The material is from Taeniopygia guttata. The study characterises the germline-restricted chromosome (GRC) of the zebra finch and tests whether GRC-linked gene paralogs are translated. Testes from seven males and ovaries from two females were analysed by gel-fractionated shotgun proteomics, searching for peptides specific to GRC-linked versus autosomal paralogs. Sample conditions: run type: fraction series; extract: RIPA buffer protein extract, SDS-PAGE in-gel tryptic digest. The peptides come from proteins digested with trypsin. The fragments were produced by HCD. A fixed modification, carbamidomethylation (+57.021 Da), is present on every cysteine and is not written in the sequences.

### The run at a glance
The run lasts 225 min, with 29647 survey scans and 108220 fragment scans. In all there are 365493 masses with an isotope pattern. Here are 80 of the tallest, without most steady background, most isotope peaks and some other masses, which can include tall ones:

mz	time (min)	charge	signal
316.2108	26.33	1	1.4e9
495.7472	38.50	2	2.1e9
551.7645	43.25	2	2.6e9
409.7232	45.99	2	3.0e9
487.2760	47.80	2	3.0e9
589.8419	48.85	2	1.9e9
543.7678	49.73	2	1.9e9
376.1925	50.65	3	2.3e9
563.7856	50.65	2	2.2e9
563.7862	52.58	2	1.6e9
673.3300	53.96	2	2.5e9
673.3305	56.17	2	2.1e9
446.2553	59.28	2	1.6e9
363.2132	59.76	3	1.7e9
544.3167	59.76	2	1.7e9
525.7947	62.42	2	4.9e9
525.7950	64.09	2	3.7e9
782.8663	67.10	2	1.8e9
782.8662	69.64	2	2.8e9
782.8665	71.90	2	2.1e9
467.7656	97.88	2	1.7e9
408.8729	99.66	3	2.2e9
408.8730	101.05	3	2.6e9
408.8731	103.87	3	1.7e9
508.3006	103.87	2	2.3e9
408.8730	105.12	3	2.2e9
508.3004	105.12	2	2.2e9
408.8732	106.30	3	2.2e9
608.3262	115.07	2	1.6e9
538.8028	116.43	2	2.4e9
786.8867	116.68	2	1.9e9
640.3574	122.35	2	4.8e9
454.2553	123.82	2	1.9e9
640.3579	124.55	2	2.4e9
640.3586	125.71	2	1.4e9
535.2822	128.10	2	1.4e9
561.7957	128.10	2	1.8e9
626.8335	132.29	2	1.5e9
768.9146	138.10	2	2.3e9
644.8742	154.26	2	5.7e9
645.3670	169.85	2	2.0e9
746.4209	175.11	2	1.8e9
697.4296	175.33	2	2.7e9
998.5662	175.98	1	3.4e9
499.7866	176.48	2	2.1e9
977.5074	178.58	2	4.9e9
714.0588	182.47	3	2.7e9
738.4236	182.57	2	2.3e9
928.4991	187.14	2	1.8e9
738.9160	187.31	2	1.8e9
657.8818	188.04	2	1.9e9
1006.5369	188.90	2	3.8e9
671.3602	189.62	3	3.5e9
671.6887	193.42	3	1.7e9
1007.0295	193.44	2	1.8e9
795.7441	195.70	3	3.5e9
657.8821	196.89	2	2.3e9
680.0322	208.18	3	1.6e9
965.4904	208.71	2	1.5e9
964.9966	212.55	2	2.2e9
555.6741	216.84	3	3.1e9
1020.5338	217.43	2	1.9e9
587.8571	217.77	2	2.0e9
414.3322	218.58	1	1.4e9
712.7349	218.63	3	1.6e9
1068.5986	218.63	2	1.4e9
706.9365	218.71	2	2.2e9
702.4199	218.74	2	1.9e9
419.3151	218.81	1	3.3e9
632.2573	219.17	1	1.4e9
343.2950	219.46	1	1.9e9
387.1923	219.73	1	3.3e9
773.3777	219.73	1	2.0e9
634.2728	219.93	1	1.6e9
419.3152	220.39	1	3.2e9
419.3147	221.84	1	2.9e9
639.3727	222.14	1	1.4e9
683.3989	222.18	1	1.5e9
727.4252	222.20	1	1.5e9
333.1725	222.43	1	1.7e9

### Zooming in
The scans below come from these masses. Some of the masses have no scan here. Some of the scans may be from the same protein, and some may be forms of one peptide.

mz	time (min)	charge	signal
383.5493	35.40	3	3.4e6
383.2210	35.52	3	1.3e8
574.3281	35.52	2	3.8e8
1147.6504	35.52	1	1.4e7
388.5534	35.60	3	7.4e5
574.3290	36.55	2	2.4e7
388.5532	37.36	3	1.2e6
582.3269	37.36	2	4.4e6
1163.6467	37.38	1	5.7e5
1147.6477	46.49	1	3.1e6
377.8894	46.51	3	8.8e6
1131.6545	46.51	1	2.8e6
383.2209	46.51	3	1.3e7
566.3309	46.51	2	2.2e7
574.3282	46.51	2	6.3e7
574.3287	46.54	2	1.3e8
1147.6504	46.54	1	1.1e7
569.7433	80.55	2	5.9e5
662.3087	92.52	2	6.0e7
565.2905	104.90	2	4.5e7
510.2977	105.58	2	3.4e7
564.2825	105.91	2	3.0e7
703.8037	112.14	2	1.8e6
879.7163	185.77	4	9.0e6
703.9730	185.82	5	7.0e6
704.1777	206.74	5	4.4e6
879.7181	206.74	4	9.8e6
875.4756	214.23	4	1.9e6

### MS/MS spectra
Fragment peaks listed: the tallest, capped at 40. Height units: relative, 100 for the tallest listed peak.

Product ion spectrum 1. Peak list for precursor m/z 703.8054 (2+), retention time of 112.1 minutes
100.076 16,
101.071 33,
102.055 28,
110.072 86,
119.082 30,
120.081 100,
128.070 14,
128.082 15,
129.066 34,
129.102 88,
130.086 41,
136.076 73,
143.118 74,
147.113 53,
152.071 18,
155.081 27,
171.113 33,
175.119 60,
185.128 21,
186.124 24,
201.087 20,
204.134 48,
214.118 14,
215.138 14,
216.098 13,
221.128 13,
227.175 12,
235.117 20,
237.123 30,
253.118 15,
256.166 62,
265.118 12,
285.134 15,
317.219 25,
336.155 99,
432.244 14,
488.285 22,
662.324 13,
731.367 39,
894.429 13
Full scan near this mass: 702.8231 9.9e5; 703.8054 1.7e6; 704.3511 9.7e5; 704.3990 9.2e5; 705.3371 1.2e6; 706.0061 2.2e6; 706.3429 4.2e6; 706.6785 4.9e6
Best match: none found

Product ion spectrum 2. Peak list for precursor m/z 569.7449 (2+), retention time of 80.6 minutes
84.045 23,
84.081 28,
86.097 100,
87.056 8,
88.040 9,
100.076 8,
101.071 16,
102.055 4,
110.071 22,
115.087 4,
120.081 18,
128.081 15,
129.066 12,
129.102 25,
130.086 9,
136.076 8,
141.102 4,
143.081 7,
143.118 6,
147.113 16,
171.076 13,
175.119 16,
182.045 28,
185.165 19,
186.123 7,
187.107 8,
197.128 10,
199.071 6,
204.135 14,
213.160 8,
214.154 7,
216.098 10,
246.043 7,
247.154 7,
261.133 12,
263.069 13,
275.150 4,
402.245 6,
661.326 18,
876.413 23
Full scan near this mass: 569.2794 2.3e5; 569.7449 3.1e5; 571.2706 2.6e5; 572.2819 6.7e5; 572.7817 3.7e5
Best match: DM[+15.9949]SQGSDQVR
Confidence: likely
Other candidates: -
Peak identities:
- y1 +R, 175.119
- y3 +QV, 402.245
- y6 +GSD, 661.326
- y8 +SQ, 876.413
- b2 +DM[+15.9949], 263.069
- b2-CH4SO, 199.071
- a1, 88.040
- imm. Q-NH3, 84.045
- imm. Q, 101.071

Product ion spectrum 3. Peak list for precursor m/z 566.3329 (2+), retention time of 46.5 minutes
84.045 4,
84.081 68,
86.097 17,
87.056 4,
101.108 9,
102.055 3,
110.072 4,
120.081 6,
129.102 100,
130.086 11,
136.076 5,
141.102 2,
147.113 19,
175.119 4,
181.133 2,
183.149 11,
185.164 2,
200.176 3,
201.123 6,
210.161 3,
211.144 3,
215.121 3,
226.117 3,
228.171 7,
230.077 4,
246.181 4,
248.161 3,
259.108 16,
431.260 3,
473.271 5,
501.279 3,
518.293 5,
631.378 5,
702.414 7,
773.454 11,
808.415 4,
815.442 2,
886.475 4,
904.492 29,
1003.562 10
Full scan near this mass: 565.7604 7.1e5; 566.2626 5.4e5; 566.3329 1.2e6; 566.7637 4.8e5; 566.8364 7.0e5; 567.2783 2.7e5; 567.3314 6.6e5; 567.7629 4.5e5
Best match: KVMAALSNAVK
Confidence: near certain
Other candidates: -
Peak identities:
- y1 +K, 147.113
- y2 +V, 246.181
- y4 +NA, 431.260
- y5 +S, 518.293
- y6 +L, 631.378
- y7 +A, 702.414
- y8 +A, 773.454
- y9 +M, 904.492
- y10 +V, 1003.562
- b2 +KV, 228.171
- b5 +MAA, 501.279
- b8 +LSN, 815.442
- b9 +A, 886.475
- y1-H2O, 129.102
- y1-NH3, 130.086
- b2-H2O, 210.161
- b2-NH3, 211.144
- a1, 101.108
- a2, 200.176
- imm. K-NH3, 84.081
- imm. L/I, 86.097
- imm. N, 87.056

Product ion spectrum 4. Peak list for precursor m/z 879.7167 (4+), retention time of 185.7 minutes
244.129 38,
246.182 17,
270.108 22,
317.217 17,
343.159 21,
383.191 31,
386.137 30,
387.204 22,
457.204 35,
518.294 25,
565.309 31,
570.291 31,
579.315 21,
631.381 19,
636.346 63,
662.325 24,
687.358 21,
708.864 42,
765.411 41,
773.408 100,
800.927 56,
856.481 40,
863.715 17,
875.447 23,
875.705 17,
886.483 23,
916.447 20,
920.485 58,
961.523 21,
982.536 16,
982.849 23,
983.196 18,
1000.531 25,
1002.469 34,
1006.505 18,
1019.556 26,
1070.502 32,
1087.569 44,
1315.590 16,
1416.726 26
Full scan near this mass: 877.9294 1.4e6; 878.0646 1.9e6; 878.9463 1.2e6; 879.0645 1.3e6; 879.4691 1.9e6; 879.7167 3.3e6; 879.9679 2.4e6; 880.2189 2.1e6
Best match: KVM[+15.9949]AALSNAVKNLDNLSQALSELSNLHAYNLR picked at isotope +2
Confidence: toss-up
Other candidates: KVM[+15.9949]AALSNAVKN[+0.9840]LDNLSQALSELSNLHAYNLR picked at isotope +1 (long shot); KVM[+15.9949]AALSNAVKNLDN[+0.9840]LSQALSELSNLHAYNLR picked at isotope +1 (long shot); KVM[+15.9949]AALSN[+0.9840]AVKNLDNLSQALSELSNLHAYNLR picked at isotope +1 (long shot)
Peak identities under the best match:
- y4, 565.309
- y5 +A, 636.346
- y6 +H, 773.408
- y6^2+, 387.204
- y7 +L, 886.483
- y8 +N, 1000.531
- y9 +S, 1087.569
- y12 +SEL, 1416.726
- y12^2+, 708.864
- y13^2+ +L, 765.411
- y14^2+ +A, 800.927
- int NLD, 343.159
- int NLDN, 457.204

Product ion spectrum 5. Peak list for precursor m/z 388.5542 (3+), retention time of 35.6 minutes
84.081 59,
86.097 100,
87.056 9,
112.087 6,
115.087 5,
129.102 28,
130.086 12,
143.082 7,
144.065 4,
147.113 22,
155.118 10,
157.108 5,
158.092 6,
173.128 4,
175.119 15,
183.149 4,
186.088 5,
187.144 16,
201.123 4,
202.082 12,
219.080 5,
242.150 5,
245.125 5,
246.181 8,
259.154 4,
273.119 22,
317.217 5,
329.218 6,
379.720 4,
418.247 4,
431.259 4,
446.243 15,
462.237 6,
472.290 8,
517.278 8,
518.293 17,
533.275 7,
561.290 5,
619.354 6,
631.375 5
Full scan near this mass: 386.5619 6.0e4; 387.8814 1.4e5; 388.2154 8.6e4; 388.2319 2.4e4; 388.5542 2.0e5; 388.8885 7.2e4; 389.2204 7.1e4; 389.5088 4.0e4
Compared with scan 3, the neutral mass is about 31.99 Da heavier. Recurring here: that scan's y1, y2, y4, y5 and y6. Shifted by that mass: scan 3's b5 to 533.275.
Best match: KVM[+31.9898]AALSNAVK
Confidence: likely
Other candidates: -
Peak identities:
- y1 +K, 147.113
- y2 +V, 246.181
- y3 +A, 317.217
- y4 +N, 431.259
- y5 +S, 518.293
- y6 +L, 631.375
- b4, 462.237
- b5 +A, 533.275
- y1-H2O, 129.102
- y1-NH3, 130.086
- int SNA, 273.119
- imm. K-NH3, 84.081
- imm. L/I, 86.097
- imm. N, 87.056

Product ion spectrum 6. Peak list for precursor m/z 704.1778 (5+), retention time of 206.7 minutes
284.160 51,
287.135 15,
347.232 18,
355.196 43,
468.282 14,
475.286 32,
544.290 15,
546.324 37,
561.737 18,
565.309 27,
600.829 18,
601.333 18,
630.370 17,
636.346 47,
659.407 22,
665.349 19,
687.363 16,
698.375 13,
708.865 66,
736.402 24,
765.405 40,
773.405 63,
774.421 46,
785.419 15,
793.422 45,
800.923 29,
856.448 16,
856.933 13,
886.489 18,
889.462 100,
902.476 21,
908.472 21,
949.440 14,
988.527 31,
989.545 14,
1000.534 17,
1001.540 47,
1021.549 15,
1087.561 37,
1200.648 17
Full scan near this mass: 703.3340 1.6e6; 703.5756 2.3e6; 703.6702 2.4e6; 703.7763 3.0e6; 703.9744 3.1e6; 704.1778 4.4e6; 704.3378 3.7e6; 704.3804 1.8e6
Best match: KVM[+15.9949]AALSNAVKNLDNLSQALSELSNLHAYNLR picked at isotope +3
Confidence: near certain
Other candidates: -
Peak identities:
- y4, 565.309
- y5 +A, 636.346
- y6 +H, 773.405
- y7 +L, 886.489
- y8 +N, 1000.534
- y9 +S, 1087.561
- y9^2+, 544.290
- y10 +L, 1200.648
- y10^2+, 600.829
- y11^2+ +E, 665.349
- y12^2+ +S, 708.865
- y13^2+ +L, 765.405
- y14^2+ +A, 800.923
- y16^2+ +SQ, 908.472
- b6, 630.370
- b9 +SNA, 902.476
- b10 +V, 1001.540
- b14^2+, 736.402
- b15^2+ +N, 793.422
- y15-NH3^2+, 856.448
- int SQA, 287.135
- y10^2+ iso1, 601.333

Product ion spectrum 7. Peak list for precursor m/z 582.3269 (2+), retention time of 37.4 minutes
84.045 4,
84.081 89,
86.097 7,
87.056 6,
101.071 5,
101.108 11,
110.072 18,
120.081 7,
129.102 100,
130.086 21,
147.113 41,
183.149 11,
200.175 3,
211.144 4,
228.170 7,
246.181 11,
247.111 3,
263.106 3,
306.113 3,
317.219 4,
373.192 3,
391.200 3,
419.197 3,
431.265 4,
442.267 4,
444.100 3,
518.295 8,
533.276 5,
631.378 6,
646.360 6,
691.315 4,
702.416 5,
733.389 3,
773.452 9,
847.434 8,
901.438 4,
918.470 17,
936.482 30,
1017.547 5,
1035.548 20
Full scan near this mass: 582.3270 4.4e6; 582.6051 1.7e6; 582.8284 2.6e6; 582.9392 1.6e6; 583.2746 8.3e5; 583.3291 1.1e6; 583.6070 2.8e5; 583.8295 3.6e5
Compared with scan 3, the neutral mass is about 31.99 Da heavier. Recurring here: scan 3's b2, y1, y2, y4, y5, y6, y7 and y8. Shifted by that mass: scan 3's b5 to 533.276, b8 to 847.434, b9 to 918.470, y9 to 936.482, y10 to 1035.548.
Best match: KVM[+31.9898]AALSNAVK
Confidence: very likely
Other candidates: -
Peak identities:
- y1 +K, 147.113
- y2 +V, 246.181
- y3 +A, 317.219
- y4 +N, 431.265
- y5 +S, 518.295
- y6 +L, 631.378
- y7 +A, 702.416
- y8 +A, 773.452
- y9 +M[+31.9898], 936.482
- y10 +V, 1035.548
- b2 +KV, 228.170
- b3 +M[+31.9898], 391.200
- b5 +AA, 533.276
- b6 +L, 646.360
- b7 +S, 733.389
- b8 +N, 847.434
- b9 +A, 918.470
- b10 +V, 1017.547
- y1-H2O, 129.102
- y1-NH3, 130.086
- b2-NH3, 211.144
- b3-H2O, 373.192
- b9-NH3, 901.438
- a1, 101.108
- a2, 200.175
- int VM[+31.9898], 263.106
- int M[+31.9898]AA, 306.113
- int M[+31.9898]AAL, 419.197
- imm. K-NH3, 84.081
- imm. L/I, 86.097
- imm. N, 87.056

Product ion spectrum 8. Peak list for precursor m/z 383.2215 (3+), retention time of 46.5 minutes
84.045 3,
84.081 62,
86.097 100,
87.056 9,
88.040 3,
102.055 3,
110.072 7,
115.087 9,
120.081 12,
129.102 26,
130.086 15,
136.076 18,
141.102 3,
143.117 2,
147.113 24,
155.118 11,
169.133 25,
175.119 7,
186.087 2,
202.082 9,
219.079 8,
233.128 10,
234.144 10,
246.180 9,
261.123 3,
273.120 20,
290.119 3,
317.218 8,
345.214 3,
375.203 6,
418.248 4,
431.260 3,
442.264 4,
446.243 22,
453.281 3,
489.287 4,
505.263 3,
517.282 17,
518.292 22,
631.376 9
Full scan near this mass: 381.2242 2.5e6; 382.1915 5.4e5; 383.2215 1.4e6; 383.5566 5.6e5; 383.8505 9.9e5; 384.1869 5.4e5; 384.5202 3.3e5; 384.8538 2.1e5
Compared with scan 3, the neutral mass is about 15.99 Da heavier. Recurring here: scan 3's y1, y2, y4, y5 and y6. Shifted by that mass: scan 3's b5 to 517.282.
Best match: KVM[+15.9949]AALSNAVK
Confidence: near certain
Other candidates: -
Peak identities:
- y1 +K, 147.113
- y2 +V, 246.180
- y3 +A, 317.218
- y4 +N, 431.260
- y5 +S, 518.292
- y6 +L, 631.376
- b3 +KVM[+15.9949], 375.203
- b4 +A, 446.243
- b5 +A, 517.282
- y1-H2O, 129.102
- y1-NH3, 130.086
- b5-CH4SO, 453.281
- a4, 418.248
- a5, 489.287
- int NA, 186.087
- int SN, 202.082
- int M[+15.9949]A, 219.079
- int SNA, 273.120
- imm. K-NH3, 84.081
- imm. L/I, 86.097
- imm. N, 87.056

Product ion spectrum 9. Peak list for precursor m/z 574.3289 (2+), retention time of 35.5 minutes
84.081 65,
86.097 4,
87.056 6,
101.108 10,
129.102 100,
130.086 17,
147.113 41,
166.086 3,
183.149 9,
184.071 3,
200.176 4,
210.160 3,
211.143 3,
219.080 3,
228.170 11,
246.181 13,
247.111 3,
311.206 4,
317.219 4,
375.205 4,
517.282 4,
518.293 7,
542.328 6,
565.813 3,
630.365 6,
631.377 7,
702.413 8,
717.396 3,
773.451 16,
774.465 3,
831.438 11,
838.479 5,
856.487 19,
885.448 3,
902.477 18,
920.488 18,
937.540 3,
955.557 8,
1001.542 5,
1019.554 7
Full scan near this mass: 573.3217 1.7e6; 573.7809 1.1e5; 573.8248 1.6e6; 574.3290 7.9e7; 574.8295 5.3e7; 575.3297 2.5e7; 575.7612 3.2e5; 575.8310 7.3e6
The same neutral mass as scan 8, at another charge, but 11 min earlier. The peaks in common include scan 8's b3, b5, y1, y2, y3, y5 and y6.
Best match: KVM[+15.9949]AALSNAVK
Confidence: near certain
Other candidates: -
Peak identities:
- y1 +K, 147.113
- y2 +V, 246.181
- y3 +A, 317.219
- y5 +SN, 518.293
- y6 +L, 631.377
- y7 +A, 702.413
- y8 +A, 773.451
- y9 +M[+15.9949], 920.488
- y10 +V, 1019.554
- b2 +KV, 228.170
- b3 +M[+15.9949], 375.205
- b5 +AA, 517.282
- b6 +L, 630.365
- b7 +S, 717.396
- b8 +N, 831.438
- b9 +A, 902.477
- b10 +V, 1001.542
- y1-H2O, 129.102
- y1-NH3, 130.086
- y9-CH4SO, 856.487
- y10-CH4SO, 955.557
- b2-H2O, 210.160
- b2-NH3, 211.143
- b3-CH4SO, 311.206
- b9-CH4SO, 838.479
- b9-NH3, 885.448
- b10-CH4SO, 937.540
- a1, 101.108
- a2, 200.176
- p-CH4SO^2+, 542.328
- p-NH3^2+, 565.813
- int M[+15.9949]A, 219.080
- int VM[+15.9949], 247.111
- imm. K-NH3, 84.081
- imm. L/I, 86.097
- imm. N, 87.056

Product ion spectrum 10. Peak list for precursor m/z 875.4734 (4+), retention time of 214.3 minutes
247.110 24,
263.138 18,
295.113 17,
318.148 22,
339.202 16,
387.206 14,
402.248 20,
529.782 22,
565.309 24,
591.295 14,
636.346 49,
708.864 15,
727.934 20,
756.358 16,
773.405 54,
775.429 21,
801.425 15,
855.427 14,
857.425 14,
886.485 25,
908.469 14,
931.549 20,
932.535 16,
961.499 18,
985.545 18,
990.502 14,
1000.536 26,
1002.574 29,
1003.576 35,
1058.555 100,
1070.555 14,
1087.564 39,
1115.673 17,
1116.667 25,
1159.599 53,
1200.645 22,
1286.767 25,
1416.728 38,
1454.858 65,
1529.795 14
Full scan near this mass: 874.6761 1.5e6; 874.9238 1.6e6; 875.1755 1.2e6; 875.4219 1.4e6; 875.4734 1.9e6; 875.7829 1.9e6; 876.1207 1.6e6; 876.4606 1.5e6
Best match: KVMAALSNAVKNLDNLSQALSELSNLHAYNLR picked at isotope +1
Confidence: likely
Other candidates: -
Peak identities:
- y3 +NLR, 402.248
- y4 +Y, 565.309
- y5 +A, 636.346
- y6 +H, 773.405
- y6^2+, 387.206
- y8 +NL, 1000.536
- y9 +S, 1087.564
- y10 +L, 1200.645
- y12 +SE, 1416.728
- y12^2+, 708.864
- y13 +L, 1529.795
- y16^2+ +SQA, 908.469
- b9, 886.485
- b10 +V, 985.545

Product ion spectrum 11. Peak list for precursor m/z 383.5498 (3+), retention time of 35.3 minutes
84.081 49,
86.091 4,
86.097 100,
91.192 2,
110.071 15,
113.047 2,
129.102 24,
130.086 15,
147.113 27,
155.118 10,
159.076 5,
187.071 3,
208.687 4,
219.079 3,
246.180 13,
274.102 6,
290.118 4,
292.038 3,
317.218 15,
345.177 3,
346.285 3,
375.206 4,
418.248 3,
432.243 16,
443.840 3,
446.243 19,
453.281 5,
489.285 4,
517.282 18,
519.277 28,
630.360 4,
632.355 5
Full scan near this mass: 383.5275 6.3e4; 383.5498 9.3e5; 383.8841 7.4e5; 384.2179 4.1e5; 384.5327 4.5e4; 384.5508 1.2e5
Against scan 9, the neutral mass is about 0.98 Da heavier. The peaks in common include that scan's b3, b5, b6, y1, y2 and y3. Shifted by that mass: that scan's y5 to 519.277, y6 to 632.355.
Best match: KVM[+15.9949]AALSN[+0.9840]AVK
Confidence: near certain
Other candidates: -
Peak identities:
- y1 +K, 147.113
- y2 +V, 246.180
- y3 +A, 317.218
- y4 +N[+0.9840], 432.243
- y5 +S, 519.277
- y6 +L, 632.355
- b3 +KVM[+15.9949], 375.206
- b4 +A, 446.243
- b5 +A, 517.282
- b6 +L, 630.360
- y1-H2O, 129.102
- y1-NH3, 130.086
- b5-CH4SO, 453.281
- a4, 418.248
- a5, 489.285
- int N[+0.9840]A-CO, 159.076
- int N[+0.9840]A, 187.071
- int M[+15.9949]A, 219.079
- int SN[+0.9840]A, 274.102
- int M[+15.9949]AA, 290.118
- imm. K-NH3, 84.081
- imm. L/I, 86.097

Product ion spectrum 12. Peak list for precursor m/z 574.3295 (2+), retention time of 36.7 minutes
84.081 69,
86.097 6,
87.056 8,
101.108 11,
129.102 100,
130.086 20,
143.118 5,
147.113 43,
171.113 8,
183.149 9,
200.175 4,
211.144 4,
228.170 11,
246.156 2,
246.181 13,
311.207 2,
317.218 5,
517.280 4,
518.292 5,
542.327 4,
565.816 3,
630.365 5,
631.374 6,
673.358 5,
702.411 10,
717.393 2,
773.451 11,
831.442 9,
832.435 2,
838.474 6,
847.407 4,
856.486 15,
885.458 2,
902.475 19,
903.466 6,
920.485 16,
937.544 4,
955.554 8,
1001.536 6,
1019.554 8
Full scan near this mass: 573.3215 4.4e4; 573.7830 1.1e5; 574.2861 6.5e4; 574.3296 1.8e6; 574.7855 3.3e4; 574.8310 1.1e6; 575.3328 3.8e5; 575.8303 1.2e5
Same precursor as scan 9. Recurring here: that scan's y2, y3, y5, y6, y7, y8, y9 and y10.
Best match: KVM[+15.9949]AALSNAVK
Confidence: near certain
Other candidates: -
Peak identities:
- y1 +K, 147.113
- y2 +V, 246.181
- y3 +A, 317.218
- y5 +SN, 518.292
- y6 +L, 631.374
- y7 +A, 702.411
- y8 +A, 773.451
- y9 +M[+15.9949], 920.485
- y10 +V, 1019.554
- b2 +KV, 228.170
- b5 +M[+15.9949]AA, 517.280
- b6 +L, 630.365
- b7 +S, 717.393
- b8 +N, 831.442
- b9 +A, 902.475
- b10 +V, 1001.536
- y1-H2O, 129.102
- y1-NH3, 130.086
- y9-CH4SO, 856.486
- y9-NH3, 903.466
- y10-CH4SO, 955.554
- b2-NH3, 211.144
- b3-CH4SO, 311.207
- b9-CH4SO, 838.474
- b10-CH4SO, 937.544
- a1, 101.108
- a2, 200.175
- p-CH4SO^2+, 542.327
- p-NH3^2+, 565.816
- int AV-CO, 143.118
- int AV, 171.113
- imm. K-NH3, 84.081
- imm. L/I, 86.097
- imm. N, 87.056

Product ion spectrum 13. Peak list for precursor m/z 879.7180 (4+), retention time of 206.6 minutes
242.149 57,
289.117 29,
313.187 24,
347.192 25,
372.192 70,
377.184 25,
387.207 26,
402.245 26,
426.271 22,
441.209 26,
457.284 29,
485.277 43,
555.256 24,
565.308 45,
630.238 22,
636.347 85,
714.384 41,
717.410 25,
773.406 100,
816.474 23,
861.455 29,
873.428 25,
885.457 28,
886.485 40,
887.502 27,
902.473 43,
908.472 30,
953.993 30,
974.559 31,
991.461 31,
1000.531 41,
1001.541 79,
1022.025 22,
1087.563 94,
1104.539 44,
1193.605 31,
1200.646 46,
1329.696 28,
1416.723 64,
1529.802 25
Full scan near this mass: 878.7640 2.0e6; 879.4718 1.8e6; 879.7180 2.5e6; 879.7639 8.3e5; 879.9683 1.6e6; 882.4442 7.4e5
Best match: KVM[+15.9949]AALSNAVKNLDNLSQALSELSNLHAYNLR picked at isotope +2
Confidence: toss-up
Other candidates: KVM[+15.9949]AALSNAVKN[+0.9840]LDNLSQALSELSNLHAYNLR picked at isotope +1 (long shot); KVM[+15.9949]AALSNAVKNLDN[+0.9840]LSQALSELSNLHAYNLR picked at isotope +1 (long shot)
Peak identities under the best match:
- y3 +NLR, 402.245
- y4 +Y, 565.308
- y5 +A, 636.347
- y6 +H, 773.406
- y6^2+, 387.207
- y7 +L, 886.485
- y8 +N, 1000.531
- y9 +S, 1087.563
- y10 +L, 1200.646
- y11 +E, 1329.696
- y12 +S, 1416.723
- y13 +L, 1529.802
- y16^2+ +SQA, 908.472
- y18^2+ +NL, 1022.025
- b9, 902.473
- b10 +V, 1001.541
- b9-NH3, 885.457
- int QAL, 313.187

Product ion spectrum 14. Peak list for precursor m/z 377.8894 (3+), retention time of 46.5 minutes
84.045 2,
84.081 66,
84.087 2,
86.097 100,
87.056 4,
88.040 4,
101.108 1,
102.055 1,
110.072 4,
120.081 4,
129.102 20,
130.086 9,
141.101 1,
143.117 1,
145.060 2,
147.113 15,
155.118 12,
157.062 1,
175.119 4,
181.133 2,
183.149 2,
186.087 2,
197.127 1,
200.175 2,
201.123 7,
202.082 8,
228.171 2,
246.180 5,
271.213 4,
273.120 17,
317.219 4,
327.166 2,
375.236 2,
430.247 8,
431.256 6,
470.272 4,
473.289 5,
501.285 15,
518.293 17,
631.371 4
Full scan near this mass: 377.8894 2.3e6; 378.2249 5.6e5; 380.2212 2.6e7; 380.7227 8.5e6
The same neutral mass as scan 3, in a different charge state and at about the same time. Recurring here: that scan's b2, b5, y1, y2, y4, y5 and y6.
Best match: KVMAALSNAVK
Confidence: near certain
Other candidates: -
Peak identities:
- y1 +K, 147.113
- y2 +V, 246.180
- y3 +A, 317.219
- y4 +N, 431.256
- y5 +S, 518.293
- y6 +L, 631.371
- b2 +KV, 228.171
- b4 +MA, 430.247
- b5 +A, 501.285
- y1-H2O, 129.102
- y1-NH3, 130.086
- a1, 101.108
- a2, 200.175
- a5, 473.289
- int NA, 186.087
- int LS, 201.123
- int SN, 202.082
- int SNA, 273.120
- imm. K-NH3, 84.081
- imm. L/I, 86.097
- imm. N, 87.056

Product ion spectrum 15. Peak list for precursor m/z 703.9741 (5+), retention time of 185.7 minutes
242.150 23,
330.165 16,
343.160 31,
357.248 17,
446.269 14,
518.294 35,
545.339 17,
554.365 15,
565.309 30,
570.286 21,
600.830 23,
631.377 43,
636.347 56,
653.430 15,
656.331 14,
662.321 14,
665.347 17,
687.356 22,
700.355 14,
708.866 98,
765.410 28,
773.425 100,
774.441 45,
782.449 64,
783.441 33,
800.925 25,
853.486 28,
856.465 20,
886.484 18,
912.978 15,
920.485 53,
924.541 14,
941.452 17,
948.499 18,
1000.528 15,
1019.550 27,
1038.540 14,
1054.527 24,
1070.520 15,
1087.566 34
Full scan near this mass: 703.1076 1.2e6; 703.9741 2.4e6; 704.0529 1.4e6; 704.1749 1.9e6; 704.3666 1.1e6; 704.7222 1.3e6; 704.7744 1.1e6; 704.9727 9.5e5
Best match: KVM[+15.9949]AALSNAVKNLDN[+0.9840]LSQALSELSNLHAYNLR picked at isotope +1
Confidence: long shot
Other candidates: KVM[+15.9949]AALSNAVKNLDNLSQALSELSNLHAYNLR picked at isotope +2 (long shot); KVM[+15.9949]AALSNAVKN[+0.9840]LDNLSQALSELSNLHAYNLR picked at isotope +1 (long shot); KVM[+15.9949]AALSN[+0.9840]AVKNLDNLSQALSELSNLHAYNLR picked at isotope +1 (long shot)
Peak identities under the best match:
- y4, 565.309
- y5 +A, 636.347
- y7 +LH, 886.484
- y8 +N, 1000.528
- y9 +S, 1087.566
- y10^2+ +L, 600.830
- y11^2+ +E, 665.347
- y12^2+ +S, 708.866
- y13^2+ +L, 765.410
- y14^2+ +A, 800.925
- b29^3+, 1038.540
- int LSE, 330.165
- int NLD, 343.160

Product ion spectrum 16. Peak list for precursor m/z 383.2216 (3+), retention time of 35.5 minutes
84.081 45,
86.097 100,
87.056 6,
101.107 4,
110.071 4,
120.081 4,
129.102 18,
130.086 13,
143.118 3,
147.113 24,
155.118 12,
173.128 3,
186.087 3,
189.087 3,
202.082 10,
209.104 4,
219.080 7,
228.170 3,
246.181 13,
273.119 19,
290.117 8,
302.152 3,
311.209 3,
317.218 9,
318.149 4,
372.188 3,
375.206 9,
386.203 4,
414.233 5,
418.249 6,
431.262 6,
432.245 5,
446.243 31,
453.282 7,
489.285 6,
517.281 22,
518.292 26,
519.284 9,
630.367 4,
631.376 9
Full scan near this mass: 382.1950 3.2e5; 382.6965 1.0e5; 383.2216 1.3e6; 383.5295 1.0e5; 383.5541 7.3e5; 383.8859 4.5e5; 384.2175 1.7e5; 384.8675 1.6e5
Same neutral mass as scan 9, at another charge and at about the same time. Shared peaks include that scan's b3, b5, b6, y1, y2, y3, y5 and y6.
Best match: KVM[+15.9949]AALSNAVK
Confidence: near certain
Other candidates: -
Peak identities:
- y1 +K, 147.113
- y2 +V, 246.181
- y3 +A, 317.218
- y4 +N, 431.262
- y5 +S, 518.292
- y6 +L, 631.376
- b2 +KV, 228.170
- b3 +M[+15.9949], 375.206
- b4 +A, 446.243
- b5 +A, 517.281
- b6 +L, 630.367
- y1-H2O, 129.102
- y1-NH3, 130.086
- y4-NH3, 414.233
- b3-CH4SO, 311.209
- b5-CH4SO, 453.282
- a1, 101.107
- a4, 418.249
- a5, 489.285
- int NA, 186.087
- int SN, 202.082
- int M[+15.9949]A, 219.080
- int SNA, 273.119
- int M[+15.9949]AA, 290.117
- int VM[+15.9949]A, 318.149
- int SNAV, 372.188
- int ALSN, 386.203
- imm. K-NH3, 84.081
- imm. L/I, 86.097
- imm. N, 87.056

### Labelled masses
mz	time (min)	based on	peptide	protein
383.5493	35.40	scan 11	KVM[+15.9949]AALSN[+0.9840]AVK	HBAD (or a close relative)
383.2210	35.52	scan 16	KVM[+15.9949]AALSNAVK	HBAD (or a close relative)
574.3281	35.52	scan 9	KVM[+15.9949]AALSNAVK	HBAD (or a close relative)
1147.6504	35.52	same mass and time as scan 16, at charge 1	KVM[+15.9949]AALSNAVK	HBAD (or a close relative)
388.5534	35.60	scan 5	KVM[+31.9898]AALSNAVK (uncertain)	HBAD (or a close relative), if the peptide is right
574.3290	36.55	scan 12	KVM[+15.9949]AALSNAVK	HBAD (or a close relative)
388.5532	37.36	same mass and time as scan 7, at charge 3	KVM[+31.9898]AALSNAVK	HBAD (or a close relative)
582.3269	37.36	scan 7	KVM[+31.9898]AALSNAVK	HBAD (or a close relative)
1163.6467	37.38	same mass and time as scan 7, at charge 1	KVM[+31.9898]AALSNAVK	HBAD (or a close relative)
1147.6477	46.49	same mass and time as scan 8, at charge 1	KVM[+15.9949]AALSNAVK	HBAD (or a close relative)
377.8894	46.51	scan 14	KVMAALSNAVK	HBAD (or a close relative)
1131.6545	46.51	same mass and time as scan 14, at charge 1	KVMAALSNAVK	HBAD (or a close relative)
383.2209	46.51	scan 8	KVM[+15.9949]AALSNAVK	HBAD (or a close relative)
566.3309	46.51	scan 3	KVMAALSNAVK	HBAD (or a close relative)
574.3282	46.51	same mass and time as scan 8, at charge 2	KVM[+15.9949]AALSNAVK	HBAD (or a close relative)
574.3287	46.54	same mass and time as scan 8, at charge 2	KVM[+15.9949]AALSNAVK	HBAD (or a close relative)
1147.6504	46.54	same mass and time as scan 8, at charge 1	KVM[+15.9949]AALSNAVK	HBAD (or a close relative)
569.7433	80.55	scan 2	DM[+15.9949]SQGSDQVR (uncertain)	HBAD (or a close relative), if the peptide is right
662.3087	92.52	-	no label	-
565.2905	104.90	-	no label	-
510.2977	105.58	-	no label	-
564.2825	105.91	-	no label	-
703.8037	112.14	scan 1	no label	-
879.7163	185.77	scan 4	KVM[+15.9949]AALSNAVKNLDNLSQALSELSNLHAYNLR picked at isotope +2 (uncertain)	HBAD (or a close relative)
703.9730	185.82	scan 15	KVM[+15.9949]AALSNAVKNLDN[+0.9840]LSQALSELSNLHAYNLR picked at isotope +1 (uncertain)	HBAD (or a close relative)
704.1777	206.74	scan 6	KVM[+15.9949]AALSNAVKNLDNLSQALSELSNLHAYNLR picked at isotope +3	HBAD (or a close relative)
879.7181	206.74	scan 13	KVM[+15.9949]AALSNAVKNLDNLSQALSELSNLHAYNLR picked at isotope +2 (uncertain)	HBAD (or a close relative)
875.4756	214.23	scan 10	KVMAALSNAVKNLDNLSQALSELSNLHAYNLR picked at isotope +1 (uncertain)	HBAD (or a close relative), if the peptide is right

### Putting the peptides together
- Scans 3, 4, 6, 7, 8, 9, 11, 12, 13, 14, 15 and 16: 2 peptides of Hemoglobin alpha, subunit D (HBAD, B5FXM1). These scans cover residues 61-92 of its 141 residues. Scans 2, 5 and 10 may belong here too.